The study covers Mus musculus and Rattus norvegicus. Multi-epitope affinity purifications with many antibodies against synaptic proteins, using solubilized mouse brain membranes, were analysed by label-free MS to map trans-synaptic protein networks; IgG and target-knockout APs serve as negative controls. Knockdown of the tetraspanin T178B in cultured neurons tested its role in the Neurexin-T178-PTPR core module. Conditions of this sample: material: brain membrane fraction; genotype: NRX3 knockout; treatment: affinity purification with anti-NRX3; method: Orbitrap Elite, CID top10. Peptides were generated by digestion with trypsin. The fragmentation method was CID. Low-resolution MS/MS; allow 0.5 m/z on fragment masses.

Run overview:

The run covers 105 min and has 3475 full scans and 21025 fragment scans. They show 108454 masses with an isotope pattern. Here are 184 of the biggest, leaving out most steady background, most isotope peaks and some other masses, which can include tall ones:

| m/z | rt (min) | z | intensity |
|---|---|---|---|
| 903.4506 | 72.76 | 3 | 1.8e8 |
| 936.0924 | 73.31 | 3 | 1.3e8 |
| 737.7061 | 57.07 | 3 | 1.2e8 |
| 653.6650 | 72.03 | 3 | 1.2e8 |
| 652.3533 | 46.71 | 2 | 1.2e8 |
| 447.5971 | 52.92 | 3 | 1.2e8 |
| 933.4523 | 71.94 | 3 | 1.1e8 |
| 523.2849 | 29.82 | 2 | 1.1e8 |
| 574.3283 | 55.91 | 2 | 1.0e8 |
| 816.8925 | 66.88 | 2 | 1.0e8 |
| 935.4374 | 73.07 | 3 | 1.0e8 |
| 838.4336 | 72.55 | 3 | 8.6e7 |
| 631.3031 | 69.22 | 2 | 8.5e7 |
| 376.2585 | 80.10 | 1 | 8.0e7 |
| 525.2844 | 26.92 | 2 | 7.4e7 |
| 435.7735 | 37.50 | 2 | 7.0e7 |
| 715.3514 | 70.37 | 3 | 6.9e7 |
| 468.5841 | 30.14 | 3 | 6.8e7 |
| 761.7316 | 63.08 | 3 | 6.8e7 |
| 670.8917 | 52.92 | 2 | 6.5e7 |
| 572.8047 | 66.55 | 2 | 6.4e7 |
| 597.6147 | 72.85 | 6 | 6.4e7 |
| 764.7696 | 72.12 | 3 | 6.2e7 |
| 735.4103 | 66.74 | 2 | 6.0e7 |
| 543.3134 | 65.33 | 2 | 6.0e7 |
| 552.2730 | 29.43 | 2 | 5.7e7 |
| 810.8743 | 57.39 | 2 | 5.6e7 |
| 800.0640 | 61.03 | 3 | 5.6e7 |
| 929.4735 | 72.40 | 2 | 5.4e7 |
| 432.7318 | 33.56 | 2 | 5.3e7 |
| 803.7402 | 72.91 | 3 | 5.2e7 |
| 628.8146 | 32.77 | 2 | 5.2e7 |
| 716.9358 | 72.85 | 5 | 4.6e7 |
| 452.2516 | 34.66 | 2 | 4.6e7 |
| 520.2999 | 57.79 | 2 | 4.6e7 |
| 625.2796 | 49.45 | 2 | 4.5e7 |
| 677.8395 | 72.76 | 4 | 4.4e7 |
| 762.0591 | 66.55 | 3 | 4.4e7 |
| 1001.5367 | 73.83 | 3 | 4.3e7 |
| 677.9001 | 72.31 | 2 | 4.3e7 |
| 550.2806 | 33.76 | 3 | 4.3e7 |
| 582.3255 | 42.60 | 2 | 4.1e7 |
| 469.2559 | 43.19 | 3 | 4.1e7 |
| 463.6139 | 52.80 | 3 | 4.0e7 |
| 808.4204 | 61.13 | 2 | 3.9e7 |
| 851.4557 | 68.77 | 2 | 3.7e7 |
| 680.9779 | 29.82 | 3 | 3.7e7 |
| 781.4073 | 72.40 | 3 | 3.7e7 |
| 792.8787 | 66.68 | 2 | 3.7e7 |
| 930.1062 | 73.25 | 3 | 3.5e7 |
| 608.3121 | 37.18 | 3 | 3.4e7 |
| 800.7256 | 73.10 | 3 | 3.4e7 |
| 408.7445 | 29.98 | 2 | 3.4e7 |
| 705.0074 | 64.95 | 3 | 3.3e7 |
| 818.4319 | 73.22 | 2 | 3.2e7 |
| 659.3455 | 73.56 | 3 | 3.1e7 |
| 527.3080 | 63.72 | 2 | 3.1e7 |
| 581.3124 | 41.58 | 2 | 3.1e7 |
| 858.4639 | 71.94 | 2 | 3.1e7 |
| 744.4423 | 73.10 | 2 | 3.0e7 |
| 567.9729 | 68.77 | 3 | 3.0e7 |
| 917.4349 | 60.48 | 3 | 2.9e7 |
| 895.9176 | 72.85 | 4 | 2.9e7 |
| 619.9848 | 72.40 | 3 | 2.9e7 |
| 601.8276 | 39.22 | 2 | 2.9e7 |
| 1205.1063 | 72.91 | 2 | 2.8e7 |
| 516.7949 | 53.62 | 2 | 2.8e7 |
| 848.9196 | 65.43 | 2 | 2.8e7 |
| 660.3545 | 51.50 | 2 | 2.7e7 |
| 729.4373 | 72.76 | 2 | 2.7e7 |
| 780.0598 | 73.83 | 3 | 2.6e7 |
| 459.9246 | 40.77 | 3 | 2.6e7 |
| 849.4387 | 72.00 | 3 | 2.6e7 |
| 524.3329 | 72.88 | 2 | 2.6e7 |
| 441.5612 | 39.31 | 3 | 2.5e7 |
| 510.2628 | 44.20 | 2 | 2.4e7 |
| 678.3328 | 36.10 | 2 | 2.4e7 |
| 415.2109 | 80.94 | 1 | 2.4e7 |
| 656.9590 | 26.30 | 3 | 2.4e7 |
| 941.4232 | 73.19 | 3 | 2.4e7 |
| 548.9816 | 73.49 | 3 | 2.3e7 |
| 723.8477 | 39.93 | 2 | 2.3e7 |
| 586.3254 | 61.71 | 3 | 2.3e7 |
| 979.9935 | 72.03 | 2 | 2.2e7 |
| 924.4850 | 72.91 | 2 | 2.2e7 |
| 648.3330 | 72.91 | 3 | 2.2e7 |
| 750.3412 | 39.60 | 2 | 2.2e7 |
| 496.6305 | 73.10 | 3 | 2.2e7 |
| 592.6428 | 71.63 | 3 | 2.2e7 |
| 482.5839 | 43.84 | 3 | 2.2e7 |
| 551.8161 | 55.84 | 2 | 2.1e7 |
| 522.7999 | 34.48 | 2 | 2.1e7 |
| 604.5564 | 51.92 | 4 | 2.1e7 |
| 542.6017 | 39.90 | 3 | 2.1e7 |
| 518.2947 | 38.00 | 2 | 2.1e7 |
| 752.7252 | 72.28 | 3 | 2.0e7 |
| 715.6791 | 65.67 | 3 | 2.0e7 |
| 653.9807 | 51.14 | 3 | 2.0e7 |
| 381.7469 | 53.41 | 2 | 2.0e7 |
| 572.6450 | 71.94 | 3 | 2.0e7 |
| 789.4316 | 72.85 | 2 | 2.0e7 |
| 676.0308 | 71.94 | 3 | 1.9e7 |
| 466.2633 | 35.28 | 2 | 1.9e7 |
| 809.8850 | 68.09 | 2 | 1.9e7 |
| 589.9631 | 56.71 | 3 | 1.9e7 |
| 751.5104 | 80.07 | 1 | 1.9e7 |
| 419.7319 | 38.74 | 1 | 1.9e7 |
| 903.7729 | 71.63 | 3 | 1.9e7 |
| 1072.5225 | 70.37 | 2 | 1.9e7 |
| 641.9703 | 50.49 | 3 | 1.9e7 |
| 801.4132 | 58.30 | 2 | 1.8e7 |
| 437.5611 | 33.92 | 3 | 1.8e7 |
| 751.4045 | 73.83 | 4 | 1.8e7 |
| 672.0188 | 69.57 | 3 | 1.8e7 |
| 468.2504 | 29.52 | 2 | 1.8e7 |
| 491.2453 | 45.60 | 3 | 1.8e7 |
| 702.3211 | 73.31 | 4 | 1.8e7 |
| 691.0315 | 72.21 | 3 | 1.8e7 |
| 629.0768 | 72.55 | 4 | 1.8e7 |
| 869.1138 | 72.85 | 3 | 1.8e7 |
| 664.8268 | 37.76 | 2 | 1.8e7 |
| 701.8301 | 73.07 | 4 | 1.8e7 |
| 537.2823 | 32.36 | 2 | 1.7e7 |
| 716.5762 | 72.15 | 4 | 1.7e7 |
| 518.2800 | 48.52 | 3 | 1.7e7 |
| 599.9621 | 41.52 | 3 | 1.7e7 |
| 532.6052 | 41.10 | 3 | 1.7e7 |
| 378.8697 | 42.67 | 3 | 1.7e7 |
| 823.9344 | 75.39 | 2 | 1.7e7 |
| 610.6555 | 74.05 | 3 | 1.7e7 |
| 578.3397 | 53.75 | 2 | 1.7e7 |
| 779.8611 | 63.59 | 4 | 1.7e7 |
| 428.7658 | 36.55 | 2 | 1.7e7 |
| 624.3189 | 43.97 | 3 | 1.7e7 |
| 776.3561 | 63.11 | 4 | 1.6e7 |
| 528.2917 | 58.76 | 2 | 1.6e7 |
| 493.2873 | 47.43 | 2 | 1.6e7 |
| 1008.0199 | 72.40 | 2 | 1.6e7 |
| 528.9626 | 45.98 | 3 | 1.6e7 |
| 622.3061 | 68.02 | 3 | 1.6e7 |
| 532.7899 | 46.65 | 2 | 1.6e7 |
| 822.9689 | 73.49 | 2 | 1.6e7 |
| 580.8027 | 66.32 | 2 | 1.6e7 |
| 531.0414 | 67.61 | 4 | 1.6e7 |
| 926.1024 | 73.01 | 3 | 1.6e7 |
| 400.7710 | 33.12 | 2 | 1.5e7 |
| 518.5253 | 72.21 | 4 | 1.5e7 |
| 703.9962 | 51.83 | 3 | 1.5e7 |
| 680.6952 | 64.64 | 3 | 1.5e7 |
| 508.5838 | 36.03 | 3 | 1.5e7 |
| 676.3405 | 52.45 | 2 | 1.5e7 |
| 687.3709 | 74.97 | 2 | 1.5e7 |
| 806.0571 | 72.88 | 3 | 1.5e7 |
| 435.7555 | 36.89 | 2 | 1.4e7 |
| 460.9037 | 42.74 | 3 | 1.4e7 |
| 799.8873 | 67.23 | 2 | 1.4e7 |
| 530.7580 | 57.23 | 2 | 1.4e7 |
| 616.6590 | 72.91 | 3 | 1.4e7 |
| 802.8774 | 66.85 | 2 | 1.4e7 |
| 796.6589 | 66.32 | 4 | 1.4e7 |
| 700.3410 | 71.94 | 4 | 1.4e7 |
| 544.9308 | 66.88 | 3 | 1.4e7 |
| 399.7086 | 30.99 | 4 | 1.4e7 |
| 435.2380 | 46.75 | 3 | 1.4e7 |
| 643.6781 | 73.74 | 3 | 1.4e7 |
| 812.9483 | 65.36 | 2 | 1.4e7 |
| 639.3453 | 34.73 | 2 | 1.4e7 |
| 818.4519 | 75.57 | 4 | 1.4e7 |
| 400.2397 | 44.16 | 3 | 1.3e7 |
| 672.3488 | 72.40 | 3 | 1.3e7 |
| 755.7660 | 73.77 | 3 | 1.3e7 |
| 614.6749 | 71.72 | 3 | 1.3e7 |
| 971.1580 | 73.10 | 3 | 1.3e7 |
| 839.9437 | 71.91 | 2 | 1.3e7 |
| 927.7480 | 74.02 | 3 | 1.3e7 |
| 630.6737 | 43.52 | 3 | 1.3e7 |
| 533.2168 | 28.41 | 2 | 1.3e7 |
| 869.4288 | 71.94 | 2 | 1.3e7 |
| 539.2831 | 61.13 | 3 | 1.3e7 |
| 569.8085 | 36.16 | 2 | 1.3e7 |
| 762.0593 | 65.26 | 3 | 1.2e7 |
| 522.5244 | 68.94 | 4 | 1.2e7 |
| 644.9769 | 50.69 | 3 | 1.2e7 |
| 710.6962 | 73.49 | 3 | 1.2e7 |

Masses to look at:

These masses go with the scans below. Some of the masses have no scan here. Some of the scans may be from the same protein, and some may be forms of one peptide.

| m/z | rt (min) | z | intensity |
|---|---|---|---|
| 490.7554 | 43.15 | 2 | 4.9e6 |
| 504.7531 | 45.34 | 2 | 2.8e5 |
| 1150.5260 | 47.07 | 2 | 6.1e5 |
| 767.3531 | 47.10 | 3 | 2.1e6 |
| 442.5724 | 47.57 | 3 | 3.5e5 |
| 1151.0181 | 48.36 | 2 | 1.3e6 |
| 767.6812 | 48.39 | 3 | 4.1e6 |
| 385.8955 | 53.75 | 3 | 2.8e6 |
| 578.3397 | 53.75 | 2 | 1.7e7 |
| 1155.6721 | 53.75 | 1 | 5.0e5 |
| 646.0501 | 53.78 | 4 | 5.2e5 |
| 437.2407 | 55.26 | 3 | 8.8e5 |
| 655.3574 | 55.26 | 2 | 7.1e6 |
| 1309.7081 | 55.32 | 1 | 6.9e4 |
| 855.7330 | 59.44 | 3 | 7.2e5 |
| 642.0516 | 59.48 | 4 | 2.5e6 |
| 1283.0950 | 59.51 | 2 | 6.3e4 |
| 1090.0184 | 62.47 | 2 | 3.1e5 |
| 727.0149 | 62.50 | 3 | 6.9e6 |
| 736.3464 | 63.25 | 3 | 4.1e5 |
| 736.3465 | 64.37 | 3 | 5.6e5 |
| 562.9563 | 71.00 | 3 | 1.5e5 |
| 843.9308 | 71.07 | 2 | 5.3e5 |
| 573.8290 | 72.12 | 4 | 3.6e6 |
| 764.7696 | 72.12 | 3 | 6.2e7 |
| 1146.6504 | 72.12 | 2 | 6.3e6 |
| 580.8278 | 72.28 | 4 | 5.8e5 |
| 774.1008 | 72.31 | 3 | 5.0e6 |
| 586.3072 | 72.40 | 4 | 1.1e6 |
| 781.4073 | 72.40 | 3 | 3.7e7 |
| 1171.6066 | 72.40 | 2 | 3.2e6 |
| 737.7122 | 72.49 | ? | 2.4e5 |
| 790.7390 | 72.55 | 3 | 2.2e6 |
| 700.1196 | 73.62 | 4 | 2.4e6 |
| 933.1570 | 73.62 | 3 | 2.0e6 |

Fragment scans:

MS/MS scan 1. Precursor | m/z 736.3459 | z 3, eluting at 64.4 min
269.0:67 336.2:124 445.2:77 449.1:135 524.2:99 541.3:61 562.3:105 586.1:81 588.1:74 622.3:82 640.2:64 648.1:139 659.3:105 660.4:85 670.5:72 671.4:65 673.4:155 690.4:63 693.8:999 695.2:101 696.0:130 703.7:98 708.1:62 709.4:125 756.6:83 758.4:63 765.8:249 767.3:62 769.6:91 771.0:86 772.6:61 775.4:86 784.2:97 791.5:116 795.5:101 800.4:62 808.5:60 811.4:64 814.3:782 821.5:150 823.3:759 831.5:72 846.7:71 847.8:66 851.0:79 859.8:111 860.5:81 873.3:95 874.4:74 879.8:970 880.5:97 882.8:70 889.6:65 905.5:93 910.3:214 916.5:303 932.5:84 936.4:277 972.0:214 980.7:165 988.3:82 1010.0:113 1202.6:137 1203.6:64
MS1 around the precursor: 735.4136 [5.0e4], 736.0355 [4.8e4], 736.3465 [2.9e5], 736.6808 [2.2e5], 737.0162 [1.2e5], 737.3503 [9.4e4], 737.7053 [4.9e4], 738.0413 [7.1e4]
Likeliest peptide: GMFLIS(fo)SGPPEMYEVHAASR
Estimated confidence: 90%
Lower-ranked matches: none close
From: Rho guanine nucleotide exchange factor 2 (Arhgef2, Q60875, Mus musculus)
Peak assignments: 336.2 b3, 449.1 b4, 524.2 y5-NH3, 541.3 y5, 562.3 b5, 622.3 y6-H2O, 640.2 y6, 659.3 b6-H2O, 693.8 y12 2+, 765.8 y14 2+, 769.6 y7, 775.4 b14-H2O 2+, 814.3 y15-H2O 2+, 821.5 b8, 823.3 y15 2+, 879.8 y16 2+, 932.5 y8, 936.4 y17 2+, 1010.0 y18 2+

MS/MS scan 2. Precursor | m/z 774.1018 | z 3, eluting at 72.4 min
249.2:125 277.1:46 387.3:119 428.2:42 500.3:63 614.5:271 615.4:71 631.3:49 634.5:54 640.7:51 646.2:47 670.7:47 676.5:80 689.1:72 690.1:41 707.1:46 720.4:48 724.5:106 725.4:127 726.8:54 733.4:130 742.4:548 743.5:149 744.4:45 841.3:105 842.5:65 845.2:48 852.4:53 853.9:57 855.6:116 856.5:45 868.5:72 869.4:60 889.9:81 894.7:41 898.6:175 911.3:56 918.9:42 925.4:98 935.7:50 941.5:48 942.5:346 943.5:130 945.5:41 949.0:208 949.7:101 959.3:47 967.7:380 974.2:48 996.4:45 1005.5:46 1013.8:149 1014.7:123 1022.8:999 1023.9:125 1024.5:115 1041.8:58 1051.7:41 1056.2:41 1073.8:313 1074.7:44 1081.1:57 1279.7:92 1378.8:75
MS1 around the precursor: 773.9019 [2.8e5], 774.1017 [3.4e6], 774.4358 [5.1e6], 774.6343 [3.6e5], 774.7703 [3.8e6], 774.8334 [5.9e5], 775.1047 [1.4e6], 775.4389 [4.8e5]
Likeliest peptide: YIFTS(fo)LDKPSVVSLQNLIVR
Estimated confidence: 85%
Lower-ranked matches: none close
From: Rho guanine nucleotide exchange factor 2 (Arhgef2, Q60875, Mus musculus)
Peak assignments: 249.2 a2, 277.1 b2, 387.3 y3, 500.3 y4, 614.5 y5, 615.4 y5 13C, 631.3 b11-H2O 2+, 724.5 y6-H2O or b13-H2O 2+, 725.4 y6-NH3 or a6, 733.4 b13 2+, 742.4 y6, 743.5 y6 13C, 841.3 y15 2+, 855.6 y7, 856.5 y7 13C, 868.5 b7, 898.6 y16 2+, 942.5 y8, 943.5 y8 13C, 949.0 y17 2+, 967.7 b17 2+, 996.4 b8, 1013.8 y18-H2O 2+, 1022.8 y18 2+, 1024.5 b18 2+ or y9-NH3, 1041.8 y9, 1073.8 b19 2+, 1279.7 b11, 1378.8 b12

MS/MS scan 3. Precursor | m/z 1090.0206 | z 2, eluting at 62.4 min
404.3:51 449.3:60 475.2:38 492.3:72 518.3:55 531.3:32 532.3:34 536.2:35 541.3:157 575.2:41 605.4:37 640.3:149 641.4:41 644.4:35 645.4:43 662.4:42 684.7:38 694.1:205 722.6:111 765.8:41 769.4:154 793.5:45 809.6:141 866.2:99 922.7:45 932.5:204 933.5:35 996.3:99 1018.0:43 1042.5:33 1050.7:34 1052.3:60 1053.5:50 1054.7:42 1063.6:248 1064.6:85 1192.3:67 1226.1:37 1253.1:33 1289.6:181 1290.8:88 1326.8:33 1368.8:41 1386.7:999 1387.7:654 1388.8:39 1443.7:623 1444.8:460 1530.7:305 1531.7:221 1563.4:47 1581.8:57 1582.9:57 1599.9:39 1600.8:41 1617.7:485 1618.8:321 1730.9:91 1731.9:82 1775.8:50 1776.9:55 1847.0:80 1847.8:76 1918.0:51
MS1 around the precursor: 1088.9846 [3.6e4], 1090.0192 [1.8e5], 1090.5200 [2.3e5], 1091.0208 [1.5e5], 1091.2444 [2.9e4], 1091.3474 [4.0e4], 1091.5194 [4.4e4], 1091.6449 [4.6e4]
Compared with scan 1, this peptide measures about 27.99 Da lighter. Shared peaks include that scan's b4, y5, y6, y7, y8, y12 2+ and y14 2+. Moved by the same mass, divided by the ion's charge: scan 1's b8 to 793.5, y15 2+ to 809.6, y16 2+ to 866.2, y17 2+ to 922.7, y18 2+ to 996.3.
Likeliest peptide: GMFLISSGPPEMYEVHAASR
Estimated confidence: 99%
Lower-ranked matches: none close
From: Rho guanine nucleotide exchange factor 2 (Arhgef2, Q60875, Mus musculus)
Peak assignments: 404.3 y4, 449.3 b4, 541.3 y5, 640.3 y6, 641.4 y6 13C, 645.4 y11 2+, 694.1 y12 2+, 722.6 y13 2+, 765.8 y14 2+, 769.4 y7, 793.5 b8, 809.6 y15 2+, 866.2 y16 2+, 922.7 y17 2+, 932.5 y8, 933.5 y8 13C, 996.3 y18 2+, 1063.6 y9, 1064.6 y9 13C, 1289.6 y11, 1290.8 y11 13C, 1368.8 y12-H2O, 1386.7 y12, 1387.7 y12 13C, 1443.7 y13, 1444.8 y13 13C, 1530.7 y14, 1531.7 y14 13C, 1599.9 y15-H2O, 1617.7 y15, 1618.8 y15 13C, 1730.9 y16, 1731.9 y16 13C, 1775.8 b16, 1776.9 b16 13C, 1847.0 b17, 1847.8 b17 13C, 1918.0 b18

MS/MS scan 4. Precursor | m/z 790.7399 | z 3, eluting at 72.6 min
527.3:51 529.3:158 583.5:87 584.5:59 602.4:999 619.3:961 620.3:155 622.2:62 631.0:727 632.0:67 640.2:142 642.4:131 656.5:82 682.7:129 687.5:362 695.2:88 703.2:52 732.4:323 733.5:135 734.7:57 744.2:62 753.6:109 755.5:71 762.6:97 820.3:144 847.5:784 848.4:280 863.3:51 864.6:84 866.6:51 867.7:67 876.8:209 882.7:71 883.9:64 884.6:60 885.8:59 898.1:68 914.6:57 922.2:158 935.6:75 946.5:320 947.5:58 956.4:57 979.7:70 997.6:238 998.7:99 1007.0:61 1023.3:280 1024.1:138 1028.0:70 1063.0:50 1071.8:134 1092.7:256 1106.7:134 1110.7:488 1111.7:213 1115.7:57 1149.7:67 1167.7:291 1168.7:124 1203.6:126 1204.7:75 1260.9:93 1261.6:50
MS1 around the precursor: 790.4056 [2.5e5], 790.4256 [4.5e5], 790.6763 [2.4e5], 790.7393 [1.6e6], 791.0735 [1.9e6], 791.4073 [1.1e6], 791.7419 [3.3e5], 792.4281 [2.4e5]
Likeliest peptide: EVEGLKDLLLGPC(cam)VDLPMTS(fo)R
Estimated confidence: 50%
Lower-ranked matches: EVEGLKDLLLGPC(cam)VDLPMT(fo)SR - 35%
Same sequence; the site is what is uncertain.
From: Rho guanine nucleotide exchange factor 2 (Arhgef2, Q60875, Mus musculus)
Peak assignments, taking the likeliest candidate: 602.4 y10 2+, 619.3 y5, 620.3 y5 13C, 631.0 y11 2+, 656.5 b6, 687.5 y12 2+, 732.4 y6, 733.5 y6 13C, 753.6 b14-H2O 2+ or b7-H2O, 762.6 b14 2+, 820.3 b15 2+, 847.5 y7, 848.4 y7 13C, 866.6 b8-H2O, 876.8 b16 2+, 884.6 b8, 922.2 y16 2+, 946.5 y8, 947.5 y8 13C, 979.7 b9-H2O, 997.6 b9, 998.7 b9 13C, 1007.0 y18 2+, 1071.8 y19 2+, 1106.7 y9, 1110.7 b10, 1111.7 b10 13C, 1149.7 b11-H2O, 1167.7 b11, 1168.7 b11 13C, 1203.6 y10, 1204.7 y10 13C

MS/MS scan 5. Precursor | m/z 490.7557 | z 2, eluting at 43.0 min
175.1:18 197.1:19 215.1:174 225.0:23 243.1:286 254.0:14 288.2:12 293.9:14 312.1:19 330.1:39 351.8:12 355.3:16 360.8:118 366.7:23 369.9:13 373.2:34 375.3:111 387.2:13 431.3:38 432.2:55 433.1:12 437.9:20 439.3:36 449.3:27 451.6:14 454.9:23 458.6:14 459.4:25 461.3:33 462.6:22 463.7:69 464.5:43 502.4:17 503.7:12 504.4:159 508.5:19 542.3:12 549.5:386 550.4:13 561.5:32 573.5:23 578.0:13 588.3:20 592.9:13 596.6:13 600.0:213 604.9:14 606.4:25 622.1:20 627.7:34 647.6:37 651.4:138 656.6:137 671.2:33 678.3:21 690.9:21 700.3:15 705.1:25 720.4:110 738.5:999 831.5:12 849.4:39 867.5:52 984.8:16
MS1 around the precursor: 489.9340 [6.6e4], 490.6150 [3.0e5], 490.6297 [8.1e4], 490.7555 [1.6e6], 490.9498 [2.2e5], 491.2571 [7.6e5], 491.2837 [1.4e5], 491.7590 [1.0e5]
Likeliest peptide: LESFESLR
Estimated confidence: 99%
Lower-ranked matches: none close
From: Rho guanine nucleotide exchange factor 2 (Arhgef2, Q60875, Mus musculus)
Peak assignments: 215.1 a2, 243.1 b2, 330.1 b3, 360.8 y6-H2O 2+, 375.3 y3, 449.3 a4, 459.4 b4-H2O, 504.4 y4, 606.4 b5, 651.4 y5, 720.4 y6-H2O, 738.5 y6, 849.4 y7-H2O, 867.5 y7

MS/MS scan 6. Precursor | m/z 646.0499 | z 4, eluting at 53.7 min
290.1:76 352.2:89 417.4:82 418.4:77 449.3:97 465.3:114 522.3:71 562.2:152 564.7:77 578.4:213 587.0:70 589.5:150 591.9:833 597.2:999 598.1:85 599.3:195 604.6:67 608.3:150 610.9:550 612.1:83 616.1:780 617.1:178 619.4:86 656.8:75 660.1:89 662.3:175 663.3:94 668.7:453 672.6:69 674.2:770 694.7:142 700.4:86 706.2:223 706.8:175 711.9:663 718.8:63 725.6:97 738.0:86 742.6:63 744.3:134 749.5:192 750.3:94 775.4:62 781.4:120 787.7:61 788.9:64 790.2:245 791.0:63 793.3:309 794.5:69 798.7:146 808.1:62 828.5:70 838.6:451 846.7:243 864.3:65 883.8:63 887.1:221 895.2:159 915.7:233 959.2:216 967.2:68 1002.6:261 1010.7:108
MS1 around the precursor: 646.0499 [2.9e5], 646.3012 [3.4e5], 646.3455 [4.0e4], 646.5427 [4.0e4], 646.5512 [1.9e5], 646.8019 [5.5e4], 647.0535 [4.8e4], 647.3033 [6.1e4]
Likeliest peptide: GM(ox)FLISSGPPEMYEVHAASRDDR
Estimated confidence: 55%
Lower-ranked matches: GMFLISSGPPEM(ox)YEVHAASRDDR - 40%
Same sequence; the site is what is uncertain.
From: Rho guanine nucleotide exchange factor 2 (Arhgef2, Q60875, Mus musculus)
Peak assignments, taking the likeliest candidate: 290.1 y2, 352.2 b3, 465.3 b4, 578.4 b5 or y10 2+, 591.9 y15 3+, 610.9 y16 3+, 660.1 y11 2+, 668.7 y18 3+, 725.6 y12 2+, 744.3 y20 3+, 790.2 y13 2+ or y7, 793.3 y21 3+, 838.6 y14 2+, 887.1 y15 2+, 915.7 y16 2+, 959.2 y17 2+, 1002.6 y18 2+

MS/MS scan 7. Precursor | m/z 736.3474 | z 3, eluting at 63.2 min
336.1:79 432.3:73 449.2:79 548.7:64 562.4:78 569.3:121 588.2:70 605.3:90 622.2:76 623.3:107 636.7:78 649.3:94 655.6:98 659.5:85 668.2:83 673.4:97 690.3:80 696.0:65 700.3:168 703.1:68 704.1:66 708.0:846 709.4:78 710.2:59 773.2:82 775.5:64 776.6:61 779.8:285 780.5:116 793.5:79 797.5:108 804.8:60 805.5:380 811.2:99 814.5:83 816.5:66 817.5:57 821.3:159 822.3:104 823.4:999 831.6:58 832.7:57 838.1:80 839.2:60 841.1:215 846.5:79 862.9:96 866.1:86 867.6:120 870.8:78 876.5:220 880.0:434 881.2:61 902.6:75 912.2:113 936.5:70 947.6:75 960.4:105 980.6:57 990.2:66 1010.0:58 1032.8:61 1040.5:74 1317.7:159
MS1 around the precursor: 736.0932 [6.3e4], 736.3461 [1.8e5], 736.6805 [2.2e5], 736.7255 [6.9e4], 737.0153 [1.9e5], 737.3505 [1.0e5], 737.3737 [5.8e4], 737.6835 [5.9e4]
Same precursor as scan 1. A modification may sit on another residue here, which would move the fragments between the two sites. Recurring here: scan 1's b3, b4, b5, y15 2+, y16 2+, y17 2+ and y18 2+.
Likeliest peptide: GMFLISSGPPEMYEVHAAS(fo)R
Estimated confidence: 85%
Lower-ranked matches: none close
From: Rho guanine nucleotide exchange factor 2 (Arhgef2, Q60875, Mus musculus)
Peak assignments: 336.1 b3, 432.3 y4, 449.2 b4, 562.4 b5, 569.3 y5, 649.3 b6, 659.5 y11 2+, 708.0 y12 2+, 775.5 b8-H2O, 779.8 y14 2+, 793.5 b8, 797.5 y7, 814.5 y15-H2O 2+, 823.4 y15 2+, 880.0 y16 2+, 936.5 y17 2+, 960.4 y8, 1010.0 y18 2+, 1317.7 y11

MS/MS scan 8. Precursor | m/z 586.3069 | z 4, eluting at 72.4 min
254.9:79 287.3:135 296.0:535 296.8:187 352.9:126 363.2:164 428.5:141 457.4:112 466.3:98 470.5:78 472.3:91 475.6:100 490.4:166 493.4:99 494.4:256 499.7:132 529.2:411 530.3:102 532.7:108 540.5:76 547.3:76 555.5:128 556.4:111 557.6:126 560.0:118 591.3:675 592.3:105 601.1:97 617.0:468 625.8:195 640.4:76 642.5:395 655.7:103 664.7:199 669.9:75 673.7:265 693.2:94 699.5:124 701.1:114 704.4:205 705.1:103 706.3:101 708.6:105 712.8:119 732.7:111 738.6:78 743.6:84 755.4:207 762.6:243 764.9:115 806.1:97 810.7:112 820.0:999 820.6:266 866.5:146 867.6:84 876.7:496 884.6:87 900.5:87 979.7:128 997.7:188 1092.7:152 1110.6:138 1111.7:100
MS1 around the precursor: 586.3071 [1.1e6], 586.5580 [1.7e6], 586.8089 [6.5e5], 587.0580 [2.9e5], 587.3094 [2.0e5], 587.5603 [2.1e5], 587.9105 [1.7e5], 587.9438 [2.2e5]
Likeliest peptide: EVEGLKDLLLGPC(cam)VDLPMTSR
Estimated confidence: 99%
Lower-ranked matches: none close
From: Rho guanine nucleotide exchange factor 2 (Arhgef2, Q60875, Mus musculus)
Peak assignments: 352.9 y6 2+, 363.2 y3, 494.4 y4, 591.3 y5, 592.3 y5 13C, 617.0 y11 2+, 673.7 y12 2+, 704.4 y6, 712.8 b13 2+, 738.6 y20 3+, 762.6 b14 2+, 820.0 b15 2+, 866.5 b8-H2O, 867.6 b8-H2O 13C, 876.7 b16 2+, 884.6 b8, 900.5 y8-H2O, 997.7 b9, 1110.6 b10, 1111.7 b10 13C

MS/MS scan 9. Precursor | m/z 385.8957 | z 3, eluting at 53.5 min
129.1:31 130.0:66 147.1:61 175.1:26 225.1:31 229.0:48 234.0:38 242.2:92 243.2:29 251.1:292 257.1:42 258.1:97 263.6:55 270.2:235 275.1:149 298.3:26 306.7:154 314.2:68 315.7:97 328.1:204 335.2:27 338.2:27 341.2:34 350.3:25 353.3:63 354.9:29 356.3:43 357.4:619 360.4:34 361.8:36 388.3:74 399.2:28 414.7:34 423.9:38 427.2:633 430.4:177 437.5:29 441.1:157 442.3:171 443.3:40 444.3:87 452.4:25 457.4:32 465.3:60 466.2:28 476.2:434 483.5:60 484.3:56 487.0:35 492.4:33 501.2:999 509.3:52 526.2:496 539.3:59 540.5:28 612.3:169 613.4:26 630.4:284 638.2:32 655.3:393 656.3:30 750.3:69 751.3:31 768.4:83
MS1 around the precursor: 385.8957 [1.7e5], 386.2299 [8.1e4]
Likeliest peptide: NQALVELLQK
Estimated confidence: 99%
Lower-ranked matches: none close
From: Rho guanine nucleotide exchange factor 2 (Arhgef2, Q60875, Mus musculus)
Peak assignments: 130.0 y1-NH3, 147.1 y1, 225.1 b2-H2O, 251.1 y4 2+, 258.1 y2-NH3, 263.6 b5 2+, 275.1 y2, 306.7 y5-H2O 2+, 314.2 b3, 315.7 y5 2+, 328.1 b6 2+, 388.3 y3, 427.2 b4, 441.1 b8 2+, 457.4 y8 2+, 501.2 y4, 526.2 b5, 612.3 y5-H2O, 613.4 y5-H2O 13C, 630.4 y5, 655.3 b6, 656.3 b6 13C, 768.4 b7

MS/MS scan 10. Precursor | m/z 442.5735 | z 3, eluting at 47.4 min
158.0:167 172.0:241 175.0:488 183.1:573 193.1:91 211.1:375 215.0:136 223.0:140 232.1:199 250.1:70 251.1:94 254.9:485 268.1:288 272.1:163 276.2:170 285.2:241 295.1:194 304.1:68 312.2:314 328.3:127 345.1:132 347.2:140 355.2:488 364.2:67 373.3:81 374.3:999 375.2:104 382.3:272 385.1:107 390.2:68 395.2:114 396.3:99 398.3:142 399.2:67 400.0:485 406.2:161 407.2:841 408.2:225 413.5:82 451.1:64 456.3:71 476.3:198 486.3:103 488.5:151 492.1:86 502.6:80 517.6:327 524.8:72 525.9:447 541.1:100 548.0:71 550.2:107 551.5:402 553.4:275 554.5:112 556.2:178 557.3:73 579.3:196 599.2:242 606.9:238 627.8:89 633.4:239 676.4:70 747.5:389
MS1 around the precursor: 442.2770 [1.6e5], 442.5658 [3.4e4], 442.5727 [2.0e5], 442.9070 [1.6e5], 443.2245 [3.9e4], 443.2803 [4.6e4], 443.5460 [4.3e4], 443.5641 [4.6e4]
Likeliest peptide: AGFVGM(ox)PPPALPR
Estimated confidence: 99%
Lower-ranked matches: none close
From: Rho guanine nucleotide exchange factor 2 (Arhgef2, Q60875, Mus musculus)
Peak assignments: 175.0 y1, 272.1 y2, 276.2 b3, 374.3 y7 2+, 385.1 y3, 456.3 y4, 476.3 y9 2+, 525.9 y10 2+, 553.4 y5, 554.5 y5 13C, 579.3 b6, 627.8 y12 2+, 676.4 b7, 747.5 y7

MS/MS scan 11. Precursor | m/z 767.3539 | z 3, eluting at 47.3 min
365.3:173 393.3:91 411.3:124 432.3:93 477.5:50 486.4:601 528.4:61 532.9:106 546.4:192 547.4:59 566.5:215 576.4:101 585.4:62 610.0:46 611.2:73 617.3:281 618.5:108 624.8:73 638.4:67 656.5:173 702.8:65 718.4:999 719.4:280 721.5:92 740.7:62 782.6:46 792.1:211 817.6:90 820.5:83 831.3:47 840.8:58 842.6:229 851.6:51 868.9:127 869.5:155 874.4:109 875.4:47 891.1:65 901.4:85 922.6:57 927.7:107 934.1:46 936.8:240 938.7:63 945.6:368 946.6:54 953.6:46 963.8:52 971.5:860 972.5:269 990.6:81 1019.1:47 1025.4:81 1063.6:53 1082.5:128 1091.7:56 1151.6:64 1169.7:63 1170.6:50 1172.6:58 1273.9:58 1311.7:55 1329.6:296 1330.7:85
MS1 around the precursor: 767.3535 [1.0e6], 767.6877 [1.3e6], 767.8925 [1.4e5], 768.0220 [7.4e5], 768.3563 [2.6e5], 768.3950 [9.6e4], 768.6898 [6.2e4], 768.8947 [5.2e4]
Likeliest peptide: EPALPLDSDSGSC(cam)PGVTANGEAR
Estimated confidence: 99%
Lower-ranked matches: none close
From: Rho guanine nucleotide exchange factor 2 (Arhgef2, Q60875, Mus musculus)
Peak assignments: 393.3 b4-H2O, 411.3 b4, 432.3 y4, 486.4 y10 2+, 528.4 y5-H2O, 532.9 b11-H2O 2+, 546.4 y5, 547.4 y5 13C, 566.5 y11 2+, 576.4 b12-H2O 2+, 585.4 b12 2+, 610.0 y12 2+, 617.3 y6, 618.5 y6 13C, 638.4 y13 2+, 656.5 b13-H2O 2+, 718.4 y7, 719.4 y7 13C, 792.1 b16 2+, 817.6 y8, 842.6 b17 2+, 868.9 b18-H2O 2+, 874.4 y9, 875.4 y9 13C, 945.6 y19 2+, 953.6 y10-H2O, 971.5 y10, 972.5 y10 13C, 1019.1 b21-H2O 2+, 1025.4 b10, 1063.6 b22 2+, 1082.5 b11, 1151.6 b12-H2O, 1169.7 b12, 1170.6 b12 13C, 1311.7 b13-H2O, 1329.6 b13, 1330.7 b13 13C

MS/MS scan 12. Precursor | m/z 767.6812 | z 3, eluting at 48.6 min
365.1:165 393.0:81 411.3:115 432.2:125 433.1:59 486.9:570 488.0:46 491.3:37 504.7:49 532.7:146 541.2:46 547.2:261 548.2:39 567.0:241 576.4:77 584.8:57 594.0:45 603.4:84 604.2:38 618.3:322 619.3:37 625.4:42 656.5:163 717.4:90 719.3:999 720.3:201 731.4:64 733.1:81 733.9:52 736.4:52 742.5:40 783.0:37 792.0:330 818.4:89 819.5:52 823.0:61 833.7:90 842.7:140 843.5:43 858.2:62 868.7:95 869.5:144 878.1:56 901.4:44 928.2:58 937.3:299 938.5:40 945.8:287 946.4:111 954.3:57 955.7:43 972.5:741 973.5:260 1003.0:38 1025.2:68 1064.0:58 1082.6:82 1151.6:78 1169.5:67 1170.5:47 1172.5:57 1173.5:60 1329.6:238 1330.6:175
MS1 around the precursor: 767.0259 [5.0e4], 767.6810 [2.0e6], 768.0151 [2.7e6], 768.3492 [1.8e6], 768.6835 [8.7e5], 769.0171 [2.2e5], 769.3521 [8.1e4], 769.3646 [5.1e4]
Compared with scan 11, this peptide measures about 0.98 Da heavier. The peaks in common include scan 11's b13, b16 2+, b17 2+, b22 2+, y4, y10 2+, y11 2+ and y19 2+.
Likeliest peptide: EPALPLDSDSGSC(cam)PGVTAN(deam)GEAR
Estimated confidence: 95%
Lower-ranked matches: none close
From: Rho guanine nucleotide exchange factor 2 (Arhgef2, Q60875, Mus musculus)
Peak assignments: 411.3 b4, 432.2 y4, 486.9 y10 2+, 532.7 b11-H2O 2+, 547.2 y5, 548.2 y5 13C, 567.0 y11 2+, 576.4 b12-H2O 2+, 603.4 b6-H2O, 604.2 b6-H2O 13C, 618.3 y6, 619.3 y6 13C, 656.5 b13-H2O 2+, 719.3 y7, 720.3 y7 13C, 736.4 b7, 742.5 b15 2+, 792.0 b16 2+, 818.4 y8, 819.5 y8 13C, 833.7 b17-H2O 2+, 842.7 b17 2+, 878.1 b18 2+, 938.5 b9, 945.8 y19 2+, 972.5 y10, 973.5 y10 13C, 1064.0 b22 2+, 1082.6 b11, 1169.5 b12, 1170.5 b12 13C, 1329.6 b13, 1330.6 b13 13C

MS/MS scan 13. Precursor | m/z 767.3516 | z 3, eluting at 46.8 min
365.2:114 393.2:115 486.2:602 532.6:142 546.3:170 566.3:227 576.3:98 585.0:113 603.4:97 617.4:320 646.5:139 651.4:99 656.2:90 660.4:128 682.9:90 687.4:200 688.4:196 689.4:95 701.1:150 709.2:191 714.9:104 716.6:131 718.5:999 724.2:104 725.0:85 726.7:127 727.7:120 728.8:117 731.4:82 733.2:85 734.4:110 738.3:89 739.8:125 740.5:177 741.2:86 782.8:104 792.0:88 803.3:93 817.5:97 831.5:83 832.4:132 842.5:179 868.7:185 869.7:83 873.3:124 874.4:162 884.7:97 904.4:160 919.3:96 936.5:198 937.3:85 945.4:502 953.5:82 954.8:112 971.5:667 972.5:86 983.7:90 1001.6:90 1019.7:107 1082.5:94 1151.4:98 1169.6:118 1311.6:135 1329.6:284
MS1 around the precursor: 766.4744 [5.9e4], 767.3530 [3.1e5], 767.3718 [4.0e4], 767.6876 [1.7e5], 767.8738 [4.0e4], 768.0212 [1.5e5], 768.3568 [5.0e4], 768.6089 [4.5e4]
Same precursor as scan 11. The peaks in common include that scan's y6, y7, y8, y9, y10, y10 2+, y11 2+ and y19 2+.
Likeliest peptide: EPALPLDSDSGSC(cam)PGVTANGEAR
Estimated confidence: 99%
Lower-ranked matches: none close
From: Rho guanine nucleotide exchange factor 2 (Arhgef2, Q60875, Mus musculus)
Peak assignments: 393.2 b4-H2O, 486.2 y10 2+, 546.3 y5, 566.3 y11 2+, 576.3 b12-H2O 2+, 603.4 b6-H2O, 617.4 y6, 718.5 y7, 792.0 b16 2+, 817.5 y8, 842.5 b17 2+, 874.4 y9, 945.4 y19 2+, 953.5 y10-H2O, 971.5 y10, 972.5 y10 13C, 1082.5 b11, 1169.6 b12, 1311.6 b13-H2O, 1329.6 b13

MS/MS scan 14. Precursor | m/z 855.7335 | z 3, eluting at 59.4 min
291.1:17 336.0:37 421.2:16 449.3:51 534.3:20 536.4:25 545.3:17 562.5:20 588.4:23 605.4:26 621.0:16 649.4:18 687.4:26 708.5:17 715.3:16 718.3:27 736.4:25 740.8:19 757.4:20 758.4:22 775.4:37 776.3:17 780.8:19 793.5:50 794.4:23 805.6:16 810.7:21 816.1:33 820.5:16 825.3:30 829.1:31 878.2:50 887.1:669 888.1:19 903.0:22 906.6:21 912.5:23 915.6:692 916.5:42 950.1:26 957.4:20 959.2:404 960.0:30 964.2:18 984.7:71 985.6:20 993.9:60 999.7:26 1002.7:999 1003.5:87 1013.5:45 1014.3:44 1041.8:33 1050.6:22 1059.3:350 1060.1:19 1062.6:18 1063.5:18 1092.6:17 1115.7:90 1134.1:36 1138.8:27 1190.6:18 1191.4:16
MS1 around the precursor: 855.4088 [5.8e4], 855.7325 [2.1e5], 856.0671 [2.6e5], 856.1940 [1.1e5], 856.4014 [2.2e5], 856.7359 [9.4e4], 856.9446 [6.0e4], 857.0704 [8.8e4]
Compared with scan 3, this peptide measures about 386.15 Da heavier. Recurring here: scan 3's b4 and b8. Shifted by that mass, divided by the ion's charge: that scan's y12 2+ to 887.1 (y15 2+ here), y13 2+ to 915.6 (y16 2+ here), y14 2+ to 959.2 (y17 2+ here), y15 2+ to 1002.7 (y18 2+ here), y16 2+ to 1059.3 (y19 2+ here).
Likeliest peptide: GMFLISSGPPEMYEVHAASRDDR
Estimated confidence: 90%
Lower-ranked matches: none close
From: Rho guanine nucleotide exchange factor 2 (Arhgef2, Q60875, Mus musculus)
Peak assignments: 336.0 b3, 449.3 b4, 736.4 b7, 775.4 b8-H2O, 776.3 b8-H2O 13C, 793.5 b8, 794.4 b8 13C, 887.1 y15 2+, 915.6 y16 2+, 959.2 y17 2+, 1002.7 y18 2+, 1059.3 y19 2+, 1115.7 y20 2+

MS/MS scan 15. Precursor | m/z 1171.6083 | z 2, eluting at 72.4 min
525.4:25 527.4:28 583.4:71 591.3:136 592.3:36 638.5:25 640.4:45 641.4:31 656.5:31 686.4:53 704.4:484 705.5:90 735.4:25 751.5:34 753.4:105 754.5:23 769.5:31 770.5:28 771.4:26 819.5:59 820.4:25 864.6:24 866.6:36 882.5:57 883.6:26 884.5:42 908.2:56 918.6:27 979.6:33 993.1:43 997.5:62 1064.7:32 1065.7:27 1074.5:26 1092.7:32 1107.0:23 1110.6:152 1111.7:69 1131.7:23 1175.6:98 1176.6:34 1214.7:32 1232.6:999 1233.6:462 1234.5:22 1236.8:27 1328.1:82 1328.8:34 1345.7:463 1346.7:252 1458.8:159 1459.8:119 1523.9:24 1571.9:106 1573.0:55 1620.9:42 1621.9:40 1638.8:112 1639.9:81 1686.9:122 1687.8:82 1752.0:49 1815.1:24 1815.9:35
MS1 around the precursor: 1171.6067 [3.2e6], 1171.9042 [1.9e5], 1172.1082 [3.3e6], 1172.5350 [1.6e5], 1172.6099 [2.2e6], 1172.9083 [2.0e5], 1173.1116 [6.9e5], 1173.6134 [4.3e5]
The same neutral mass as scan 8, at another charge and at about the same time. Shared peaks include scan 8's b8, b9, b10, y5 and y6.
Likeliest peptide: EVEGLKDLLLGPC(cam)VDLPMTSR
Estimated confidence: 99%
Lower-ranked matches: none close
From: Rho guanine nucleotide exchange factor 2 (Arhgef2, Q60875, Mus musculus)
Peak assignments: 591.3 y5, 592.3 y5 13C, 638.5 b6-H2O, 656.5 b6, 686.4 y6-H2O, 704.4 y6, 705.5 y6 13C, 753.4 b7-H2O, 771.4 b7, 819.5 y7, 820.4 y7 13C, 866.6 b8-H2O, 884.5 b8, 908.2 y16 2+, 918.6 y8, 979.6 b9-H2O, 993.1 y18 2+, 997.5 b9, 1092.7 b10-H2O, 1110.6 b10, 1111.7 b10 13C, 1175.6 y10, 1176.6 y10 13C, 1214.7 y11-H2O, 1232.6 y11, 1233.6 y11 13C, 1236.8 a12, 1345.7 y12, 1346.7 y12 13C, 1458.8 y13, 1459.8 y13 13C, 1523.9 b14, 1571.9 y14, 1573.0 y14 13C, 1620.9 b15-H2O, 1638.8 b15, 1639.9 b15 13C, 1686.9 y15, 1687.8 y15 13C, 1752.0 b16, 1815.1 y16

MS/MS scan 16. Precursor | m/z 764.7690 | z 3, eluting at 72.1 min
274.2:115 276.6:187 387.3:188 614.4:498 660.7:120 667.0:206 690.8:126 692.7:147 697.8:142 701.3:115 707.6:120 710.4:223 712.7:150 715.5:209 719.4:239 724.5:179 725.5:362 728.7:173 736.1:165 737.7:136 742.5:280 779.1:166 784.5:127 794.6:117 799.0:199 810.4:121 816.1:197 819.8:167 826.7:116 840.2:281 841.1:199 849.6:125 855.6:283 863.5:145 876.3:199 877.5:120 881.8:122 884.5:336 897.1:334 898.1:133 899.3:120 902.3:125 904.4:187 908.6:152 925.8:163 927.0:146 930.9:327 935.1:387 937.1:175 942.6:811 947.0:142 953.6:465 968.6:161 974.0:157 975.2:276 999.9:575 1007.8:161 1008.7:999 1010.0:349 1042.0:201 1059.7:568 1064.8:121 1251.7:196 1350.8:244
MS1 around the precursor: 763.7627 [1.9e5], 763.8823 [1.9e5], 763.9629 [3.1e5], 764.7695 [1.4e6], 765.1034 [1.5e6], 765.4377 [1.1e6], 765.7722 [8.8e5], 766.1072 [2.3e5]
Relative to scan 2, this peptide measures about 28.00 Da lighter. Shared peaks include that scan's y3, y5, y6, y7 and y8. Moved by the same mass, divided by the ion's charge: that scan's b8 to 968.6, b11 to 1251.7, b12 to 1350.8, b13 2+ to 719.4, b17 2+ to 953.6.
Likeliest peptide: YIFTSLDKPSVVSLQNLIVR
Estimated confidence: 99%
Lower-ranked matches: none close
From: Rho guanine nucleotide exchange factor 2 (Arhgef2, Q60875, Mus musculus)
Peak assignments: 274.2 y2, 387.3 y3, 614.4 y5, 667.0 b12-H2O 2+ or y18-H2O 3+, 710.4 b13-H2O 2+ or y19 3+, 719.4 b13 2+, 724.5 y6-H2O, 725.5 b6, 742.5 y6, 784.5 y14 2+, 840.2 b15 2+, 855.6 y7, 884.5 y16 2+, 897.1 b16 2+, 935.1 y17 2+, 942.6 y8, 953.6 b17 2+, 968.6 b8, 1008.7 y18 2+, 1010.0 b18 2+, 1059.7 b19 2+, 1251.7 b11, 1350.8 b12

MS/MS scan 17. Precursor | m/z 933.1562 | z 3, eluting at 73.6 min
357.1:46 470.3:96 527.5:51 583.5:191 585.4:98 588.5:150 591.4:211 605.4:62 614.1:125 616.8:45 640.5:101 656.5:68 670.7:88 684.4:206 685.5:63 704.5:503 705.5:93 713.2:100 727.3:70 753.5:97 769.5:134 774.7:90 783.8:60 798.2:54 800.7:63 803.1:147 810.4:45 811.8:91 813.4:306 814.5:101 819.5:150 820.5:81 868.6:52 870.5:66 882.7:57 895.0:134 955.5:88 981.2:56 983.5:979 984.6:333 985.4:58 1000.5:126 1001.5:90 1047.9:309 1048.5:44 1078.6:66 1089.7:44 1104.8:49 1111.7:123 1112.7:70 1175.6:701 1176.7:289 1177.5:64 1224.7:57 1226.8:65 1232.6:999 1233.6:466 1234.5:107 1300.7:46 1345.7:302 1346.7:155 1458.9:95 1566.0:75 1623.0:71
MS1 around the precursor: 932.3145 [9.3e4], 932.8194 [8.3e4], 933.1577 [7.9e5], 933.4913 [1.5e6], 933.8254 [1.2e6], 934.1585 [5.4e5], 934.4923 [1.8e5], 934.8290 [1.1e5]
Compared with scan 15, the neutral mass is about 455.24 Da heavier. Shared peaks include scan 15's y5, y6, y7, y10, y11, y12 and y13. Shifted by that mass: scan 15's b6 to 1111.7 (b10 here), b7 to 1226.8 (b11 here), b10 to 1566.0 (b14 here).
Likeliest peptide: DALREVEGLKDLLLGPC(cam)VDLPMTSR
Estimated confidence: 99%
Lower-ranked matches: none close
From: Rho guanine nucleotide exchange factor 2 (Arhgef2, Q60875, Mus musculus)
Peak assignments: 585.4 b5, 588.5 y10 2+, 591.4 y5, 614.1 b11 2+, 616.8 y11 2+, 670.7 b12 2+, 684.4 b6, 685.5 b6 13C, 704.5 y6, 705.5 y6 13C, 803.1 b15-H2O 2+, 813.4 b7, 814.5 b7 13C, 819.5 y7, 820.5 y7 13C, 870.5 b8, 895.0 y24 3+, 955.5 a9 or y17-H2O 2+, 981.2 b18-H2O 2+, 983.5 b9, 984.6 b9 13C, 1047.9 b19 2+, 1048.5 y19-H2O 2+, 1078.6 y9, 1111.7 b10, 1112.7 b10 13C, 1175.6 y10, 1176.7 y10 13C, 1226.8 b11, 1232.6 y11, 1233.6 y11 13C, 1345.7 y12, 1346.7 y12 13C, 1458.9 y13, 1566.0 b14, 1623.0 b15

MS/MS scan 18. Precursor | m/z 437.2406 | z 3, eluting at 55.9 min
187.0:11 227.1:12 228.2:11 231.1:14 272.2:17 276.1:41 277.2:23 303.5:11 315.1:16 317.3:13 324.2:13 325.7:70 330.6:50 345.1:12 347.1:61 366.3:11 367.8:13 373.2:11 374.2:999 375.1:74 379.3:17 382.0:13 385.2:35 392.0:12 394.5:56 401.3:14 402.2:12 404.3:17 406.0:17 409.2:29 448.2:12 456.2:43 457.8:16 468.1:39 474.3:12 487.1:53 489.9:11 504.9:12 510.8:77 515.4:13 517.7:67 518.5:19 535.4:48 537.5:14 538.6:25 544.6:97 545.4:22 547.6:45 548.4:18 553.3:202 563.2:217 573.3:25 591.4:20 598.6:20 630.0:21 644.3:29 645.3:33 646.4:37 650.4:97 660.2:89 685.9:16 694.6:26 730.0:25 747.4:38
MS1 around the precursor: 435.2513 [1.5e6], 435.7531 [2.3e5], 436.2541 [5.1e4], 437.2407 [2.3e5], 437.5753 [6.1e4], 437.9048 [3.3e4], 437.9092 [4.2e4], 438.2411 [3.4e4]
Relative to scan 10, the neutral mass is about 16.00 Da lighter. Shared peaks include scan 10's b3, y3, y4, y5, y7 and y7 2+. Shifted by that mass: scan 10's b6 to 563.2, b7 to 660.2.
Likeliest peptide: AGFVGMPPPALPR
Estimated confidence: 99%
Lower-ranked matches: none close
From: Rho guanine nucleotide exchange factor 2 (Arhgef2, Q60875, Mus musculus)
Peak assignments: 276.1 b3, 325.7 y6 2+, 330.6 b7 2+, 374.2 y7 2+, 385.2 y3, 456.2 y4, 553.3 y5, 563.2 b6, 650.4 y6, 660.2 b7, 747.4 y7

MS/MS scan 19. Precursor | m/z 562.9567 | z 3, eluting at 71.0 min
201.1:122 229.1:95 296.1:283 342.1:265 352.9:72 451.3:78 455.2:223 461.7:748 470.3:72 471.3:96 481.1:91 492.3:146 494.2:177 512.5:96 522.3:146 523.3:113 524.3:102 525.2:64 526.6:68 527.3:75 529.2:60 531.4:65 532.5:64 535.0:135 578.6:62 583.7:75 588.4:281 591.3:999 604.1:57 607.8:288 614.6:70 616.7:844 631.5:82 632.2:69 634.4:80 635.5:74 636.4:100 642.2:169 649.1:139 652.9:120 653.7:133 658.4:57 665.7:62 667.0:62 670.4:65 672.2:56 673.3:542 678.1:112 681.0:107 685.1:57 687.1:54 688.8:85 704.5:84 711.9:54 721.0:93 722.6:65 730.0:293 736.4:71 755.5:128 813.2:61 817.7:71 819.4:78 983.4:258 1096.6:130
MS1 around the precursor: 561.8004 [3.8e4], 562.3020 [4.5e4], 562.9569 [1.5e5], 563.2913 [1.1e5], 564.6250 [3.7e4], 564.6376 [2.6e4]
Against scan 8, the neutral mass is about 655.35 Da lighter. Recurring here: that scan's y4, y5, y6 2+, y11 2+ and y12 2+. Shifted by that mass, divided by the ion's charge: that scan's b8 to 229.1 (b2 here), b9 to 342.1 (b3 here), b10 to 455.2 (b4 here), b15 2+ to 492.3 (b9 2+ here).
Likeliest peptide: DLLLGPC(cam)VDLPMTSR
Estimated confidence: 99%
Lower-ranked matches: none close
From: Rho guanine nucleotide exchange factor 2 (Arhgef2, Q60875, Mus musculus)
Peak assignments: 201.1 a2, 229.1 b2, 296.1 y5 2+, 342.1 b3, 352.9 y6 2+, 455.2 b4, 492.3 b9 2+, 494.2 y4, 588.4 y10 2+ or b11-H2O 2+, 591.3 y5, 607.8 y11-H2O 2+, 616.7 y11 2+, 673.3 y12 2+, 704.5 y6 or b13-H2O 2+, 721.0 y13-H2O 2+, 730.0 y13 2+, 819.4 y7, 983.4 b9, 1096.6 b10

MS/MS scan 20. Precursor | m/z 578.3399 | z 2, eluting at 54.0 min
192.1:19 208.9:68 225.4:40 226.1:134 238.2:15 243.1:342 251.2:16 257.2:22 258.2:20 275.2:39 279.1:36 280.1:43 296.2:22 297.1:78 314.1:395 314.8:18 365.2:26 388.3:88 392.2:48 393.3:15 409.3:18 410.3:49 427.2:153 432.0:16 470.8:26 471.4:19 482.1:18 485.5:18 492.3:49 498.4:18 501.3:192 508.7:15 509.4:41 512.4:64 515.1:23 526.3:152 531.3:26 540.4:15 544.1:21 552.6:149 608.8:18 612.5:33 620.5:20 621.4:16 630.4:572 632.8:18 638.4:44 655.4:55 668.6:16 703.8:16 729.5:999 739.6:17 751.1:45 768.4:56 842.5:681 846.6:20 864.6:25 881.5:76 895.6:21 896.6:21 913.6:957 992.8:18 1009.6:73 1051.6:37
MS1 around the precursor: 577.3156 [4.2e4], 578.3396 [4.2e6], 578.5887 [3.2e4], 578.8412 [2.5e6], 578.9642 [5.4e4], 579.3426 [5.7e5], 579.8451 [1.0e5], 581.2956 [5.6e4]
The same neutral mass as scan 9, in a different charge state and at about the same time. The peaks in common include that scan's b4, b5, b6, b7, y2, y3, y4 and y5.
Likeliest peptide: NQALVELLQK
Estimated confidence: 99%
Lower-ranked matches: none close
From: Rho guanine nucleotide exchange factor 2 (Arhgef2, Q60875, Mus musculus)
Peak assignments: 226.1 b2-NH3, 243.1 b2, 257.2 y2-H2O, 275.2 y2, 296.2 b3-H2O, 297.1 b3-NH3, 314.1 b3, 365.2 y6 2+, 388.3 y3, 410.3 b4-NH3, 427.2 b4, 501.3 y4, 509.4 b5-NH3, 526.3 b5, 612.5 y5-H2O, 630.4 y5, 638.4 b6-NH3, 655.4 b6, 729.5 y6, 768.4 b7, 842.5 y7, 864.6 b8-NH3, 881.5 b8, 895.6 y8-H2O, 913.6 y8, 1009.6 b9

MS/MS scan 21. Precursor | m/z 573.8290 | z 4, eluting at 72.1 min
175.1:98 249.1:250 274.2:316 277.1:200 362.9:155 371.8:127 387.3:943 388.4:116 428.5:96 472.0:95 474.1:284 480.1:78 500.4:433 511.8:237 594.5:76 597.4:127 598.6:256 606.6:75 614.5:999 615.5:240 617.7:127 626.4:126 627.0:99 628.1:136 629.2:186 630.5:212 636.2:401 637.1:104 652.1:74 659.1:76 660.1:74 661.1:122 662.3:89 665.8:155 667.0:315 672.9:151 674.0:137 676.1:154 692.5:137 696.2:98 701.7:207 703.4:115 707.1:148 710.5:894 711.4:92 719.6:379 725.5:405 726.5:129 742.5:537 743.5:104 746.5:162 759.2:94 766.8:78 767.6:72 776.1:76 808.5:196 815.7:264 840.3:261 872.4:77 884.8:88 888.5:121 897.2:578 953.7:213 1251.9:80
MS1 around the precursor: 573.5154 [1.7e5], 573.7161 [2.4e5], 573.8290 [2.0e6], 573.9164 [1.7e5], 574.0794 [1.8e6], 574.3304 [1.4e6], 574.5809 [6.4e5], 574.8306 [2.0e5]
The same neutral mass as scan 16, at another charge and at about the same time. Shared peaks include that scan's b15 2+, b16 2+, b17 2+, y2, y3, y5, y6 and y16 2+.
Likeliest peptide: YIFTSLDKPSVVSLQNLIVR
Estimated confidence: 99%
Lower-ranked matches: none close
From: Rho guanine nucleotide exchange factor 2 (Arhgef2, Q60875, Mus musculus)
Peak assignments: 175.1 y1, 274.2 y2, 277.1 b2, 371.8 y6 2+, 387.3 y3, 388.4 y3 13C, 428.5 y7 2+, 472.0 y8 2+, 500.4 y4, 597.4 y5-NH3, 614.5 y5, 615.5 y5 13C, 626.4 b11 2+, 667.0 b12-H2O 2+ or y18-H2O 3+, 672.9 y18 3+, 676.1 b12 2+, 710.5 y19 3+ or b13-H2O 2+, 719.6 b13 2+, 725.5 b6, 726.5 b6 13C, 742.5 y6, 743.5 y6 13C, 840.3 b15 2+, 884.8 y16 2+, 897.2 b16 2+, 953.7 b17 2+, 1251.9 b11

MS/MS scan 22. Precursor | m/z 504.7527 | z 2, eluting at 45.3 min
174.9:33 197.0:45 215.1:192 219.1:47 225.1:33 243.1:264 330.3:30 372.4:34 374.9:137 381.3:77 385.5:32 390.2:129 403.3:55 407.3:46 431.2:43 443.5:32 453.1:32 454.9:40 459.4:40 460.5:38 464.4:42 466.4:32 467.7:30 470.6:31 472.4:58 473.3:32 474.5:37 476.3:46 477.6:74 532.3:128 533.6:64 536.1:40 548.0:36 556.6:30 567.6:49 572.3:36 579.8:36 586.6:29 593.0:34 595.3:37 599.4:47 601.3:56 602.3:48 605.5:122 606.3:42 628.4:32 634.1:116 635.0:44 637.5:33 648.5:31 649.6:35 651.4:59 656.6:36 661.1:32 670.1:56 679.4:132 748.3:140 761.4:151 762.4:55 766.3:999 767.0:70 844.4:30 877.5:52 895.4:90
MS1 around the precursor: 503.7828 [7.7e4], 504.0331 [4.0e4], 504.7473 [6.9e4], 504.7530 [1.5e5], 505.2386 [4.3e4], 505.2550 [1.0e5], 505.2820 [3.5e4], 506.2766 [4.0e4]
Compared with scan 5, this peptide measures about 27.99 Da heavier. Shared peaks include that scan's b2, b3 and b5. Shifted by that mass: that scan's y3 to 403.3, y4 to 532.3, y5 to 679.4, y6 to 766.3, y7 to 895.4.
Likeliest peptide: LESFES(fo)LR
Estimated confidence: 85%
Lower-ranked matches: none close
From: Rho guanine nucleotide exchange factor 2 (Arhgef2, Q60875, Mus musculus)
Peak assignments: 215.1 a2, 225.1 b2-H2O, 243.1 b2, 330.3 b3, 374.9 y6-H2O 2+, 403.3 y3, 532.3 y4, 606.3 b5, 679.4 y5, 748.3 y6-H2O, 766.3 y6, 877.5 y7-H2O, 895.4 y7

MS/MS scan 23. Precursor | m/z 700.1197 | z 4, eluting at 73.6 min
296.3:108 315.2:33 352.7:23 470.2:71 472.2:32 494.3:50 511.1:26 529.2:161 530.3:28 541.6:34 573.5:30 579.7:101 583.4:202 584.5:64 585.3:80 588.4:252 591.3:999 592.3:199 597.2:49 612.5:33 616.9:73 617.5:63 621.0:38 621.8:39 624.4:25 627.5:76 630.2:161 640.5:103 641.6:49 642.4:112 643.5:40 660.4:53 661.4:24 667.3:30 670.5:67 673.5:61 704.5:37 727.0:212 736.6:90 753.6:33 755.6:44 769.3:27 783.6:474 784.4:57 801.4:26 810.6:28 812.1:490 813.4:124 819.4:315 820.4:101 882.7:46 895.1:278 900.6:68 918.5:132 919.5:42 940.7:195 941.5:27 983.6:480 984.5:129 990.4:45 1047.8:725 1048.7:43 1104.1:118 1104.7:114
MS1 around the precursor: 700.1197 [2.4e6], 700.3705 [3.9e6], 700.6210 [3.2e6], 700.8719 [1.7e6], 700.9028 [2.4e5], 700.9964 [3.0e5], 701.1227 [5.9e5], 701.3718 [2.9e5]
Same neutral mass as scan 17, in a different charge state and at about the same time. Recurring here: that scan's b9, b12 2+, b19 2+, y5, y6, y7, y10 2+ and y24 3+.
Likeliest peptide: DALREVEGLKDLLLGPC(cam)VDLPMTSR
Estimated confidence: 99%
Lower-ranked matches: none close
From: Rho guanine nucleotide exchange factor 2 (Arhgef2, Q60875, Mus musculus)
Peak assignments: 296.3 y5 2+, 352.7 y6 2+, 494.3 y4, 585.3 b5, 588.4 y10 2+, 591.3 y5, 592.3 y5 13C, 667.3 b6-NH3, 670.5 b12 2+, 673.5 y12 2+, 704.5 y6, 727.0 b13 2+, 736.6 b20 3+, 783.6 b14 2+, 801.4 y7-H2O, 812.1 b15 2+, 813.4 b7, 819.4 y7, 820.4 y7 13C, 895.1 y24 3+, 900.6 y8-H2O, 918.5 y8, 919.5 y8 13C, 940.7 b17 2+, 983.6 b9, 984.5 b9 13C, 1047.8 b19 2+, 1104.1 b20 2+

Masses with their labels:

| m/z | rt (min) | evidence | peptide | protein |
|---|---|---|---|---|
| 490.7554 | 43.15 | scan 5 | LESFESLR | Arhgef2 |
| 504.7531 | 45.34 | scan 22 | LESFES(fo)LR | Arhgef2 |
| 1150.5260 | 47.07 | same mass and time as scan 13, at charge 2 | EPALPLDSDSGSC(cam)PGVTANGEAR | Arhgef2 |
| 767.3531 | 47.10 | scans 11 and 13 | EPALPLDSDSGSC(cam)PGVTANGEAR | Arhgef2 |
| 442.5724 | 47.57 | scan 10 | AGFVGM(ox)PPPALPR | Arhgef2 |
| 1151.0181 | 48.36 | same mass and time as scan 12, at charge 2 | EPALPLDSDSGSC(cam)PGVTAN(deam)GEAR | Arhgef2 |
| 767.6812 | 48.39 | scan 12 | EPALPLDSDSGSC(cam)PGVTAN(deam)GEAR | Arhgef2 |
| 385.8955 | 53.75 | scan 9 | NQALVELLQK | Arhgef2 |
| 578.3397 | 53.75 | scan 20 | NQALVELLQK | Arhgef2 |
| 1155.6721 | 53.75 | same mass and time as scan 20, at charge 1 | NQALVELLQK | Arhgef2 |
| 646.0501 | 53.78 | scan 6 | GM(ox)FLISSGPPEMYEVHAASRDDR (site uncertain) | Arhgef2 |
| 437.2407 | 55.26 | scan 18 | AGFVGMPPPALPR | Arhgef2 |
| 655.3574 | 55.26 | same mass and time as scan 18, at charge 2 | AGFVGMPPPALPR | Arhgef2 |
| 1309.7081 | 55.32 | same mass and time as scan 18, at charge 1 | AGFVGMPPPALPR | Arhgef2 |
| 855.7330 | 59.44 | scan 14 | GMFLISSGPPEMYEVHAASRDDR | Arhgef2 |
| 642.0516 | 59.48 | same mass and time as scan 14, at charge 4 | GMFLISSGPPEMYEVHAASRDDR | Arhgef2 |
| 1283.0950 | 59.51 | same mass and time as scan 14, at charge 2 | GMFLISSGPPEMYEVHAASRDDR | Arhgef2 |
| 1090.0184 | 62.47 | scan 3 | GMFLISSGPPEMYEVHAASR | Arhgef2 |
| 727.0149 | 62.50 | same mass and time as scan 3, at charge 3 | GMFLISSGPPEMYEVHAASR | Arhgef2 |
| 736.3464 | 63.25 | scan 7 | GMFLISSGPPEMYEVHAAS(fo)R | Arhgef2 |
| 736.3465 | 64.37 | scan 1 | GMFLIS(fo)SGPPEMYEVHAASR | Arhgef2 |
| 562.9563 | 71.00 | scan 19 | DLLLGPC(cam)VDLPMTSR | Arhgef2 |
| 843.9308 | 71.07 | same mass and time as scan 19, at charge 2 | DLLLGPC(cam)VDLPMTSR | Arhgef2 |
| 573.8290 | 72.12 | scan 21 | YIFTSLDKPSVVSLQNLIVR | Arhgef2 |
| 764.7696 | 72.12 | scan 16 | YIFTSLDKPSVVSLQNLIVR | Arhgef2 |
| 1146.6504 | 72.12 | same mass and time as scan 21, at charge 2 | YIFTSLDKPSVVSLQNLIVR | Arhgef2 |
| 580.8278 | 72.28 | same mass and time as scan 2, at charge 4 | YIFTS(fo)LDKPSVVSLQNLIVR | Arhgef2 |
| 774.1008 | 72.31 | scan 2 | YIFTS(fo)LDKPSVVSLQNLIVR | Arhgef2 |
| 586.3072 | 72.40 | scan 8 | EVEGLKDLLLGPC(cam)VDLPMTSR | Arhgef2 |
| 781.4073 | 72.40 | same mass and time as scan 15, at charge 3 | EVEGLKDLLLGPC(cam)VDLPMTSR | Arhgef2 |
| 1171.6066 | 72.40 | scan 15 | EVEGLKDLLLGPC(cam)VDLPMTSR | Arhgef2 |
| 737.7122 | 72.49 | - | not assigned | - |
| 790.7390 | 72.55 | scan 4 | EVEGLKDLLLGPC(cam)VDLPMTS(fo)R (site uncertain) | Arhgef2 |
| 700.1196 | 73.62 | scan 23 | DALREVEGLKDLLLGPC(cam)VDLPMTSR | Arhgef2 |
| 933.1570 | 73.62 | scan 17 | DALREVEGLKDLLLGPC(cam)VDLPMTSR | Arhgef2 |

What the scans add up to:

- Scans 1, 2, 3, 4, 5, 6, 7, 8, 9, 10, 11, 12, 13, 14, 15, 16, 17, 18, 19, 20, 21, 22 and 23: 10 peptides of Rho guanine nucleotide exchange factor 2 (Arhgef2, Q60875, Mus musculus). These scans cover residues 511-530, 538-560, 602-611, 627-639, 644-651 and 658-705 of its 985 residues.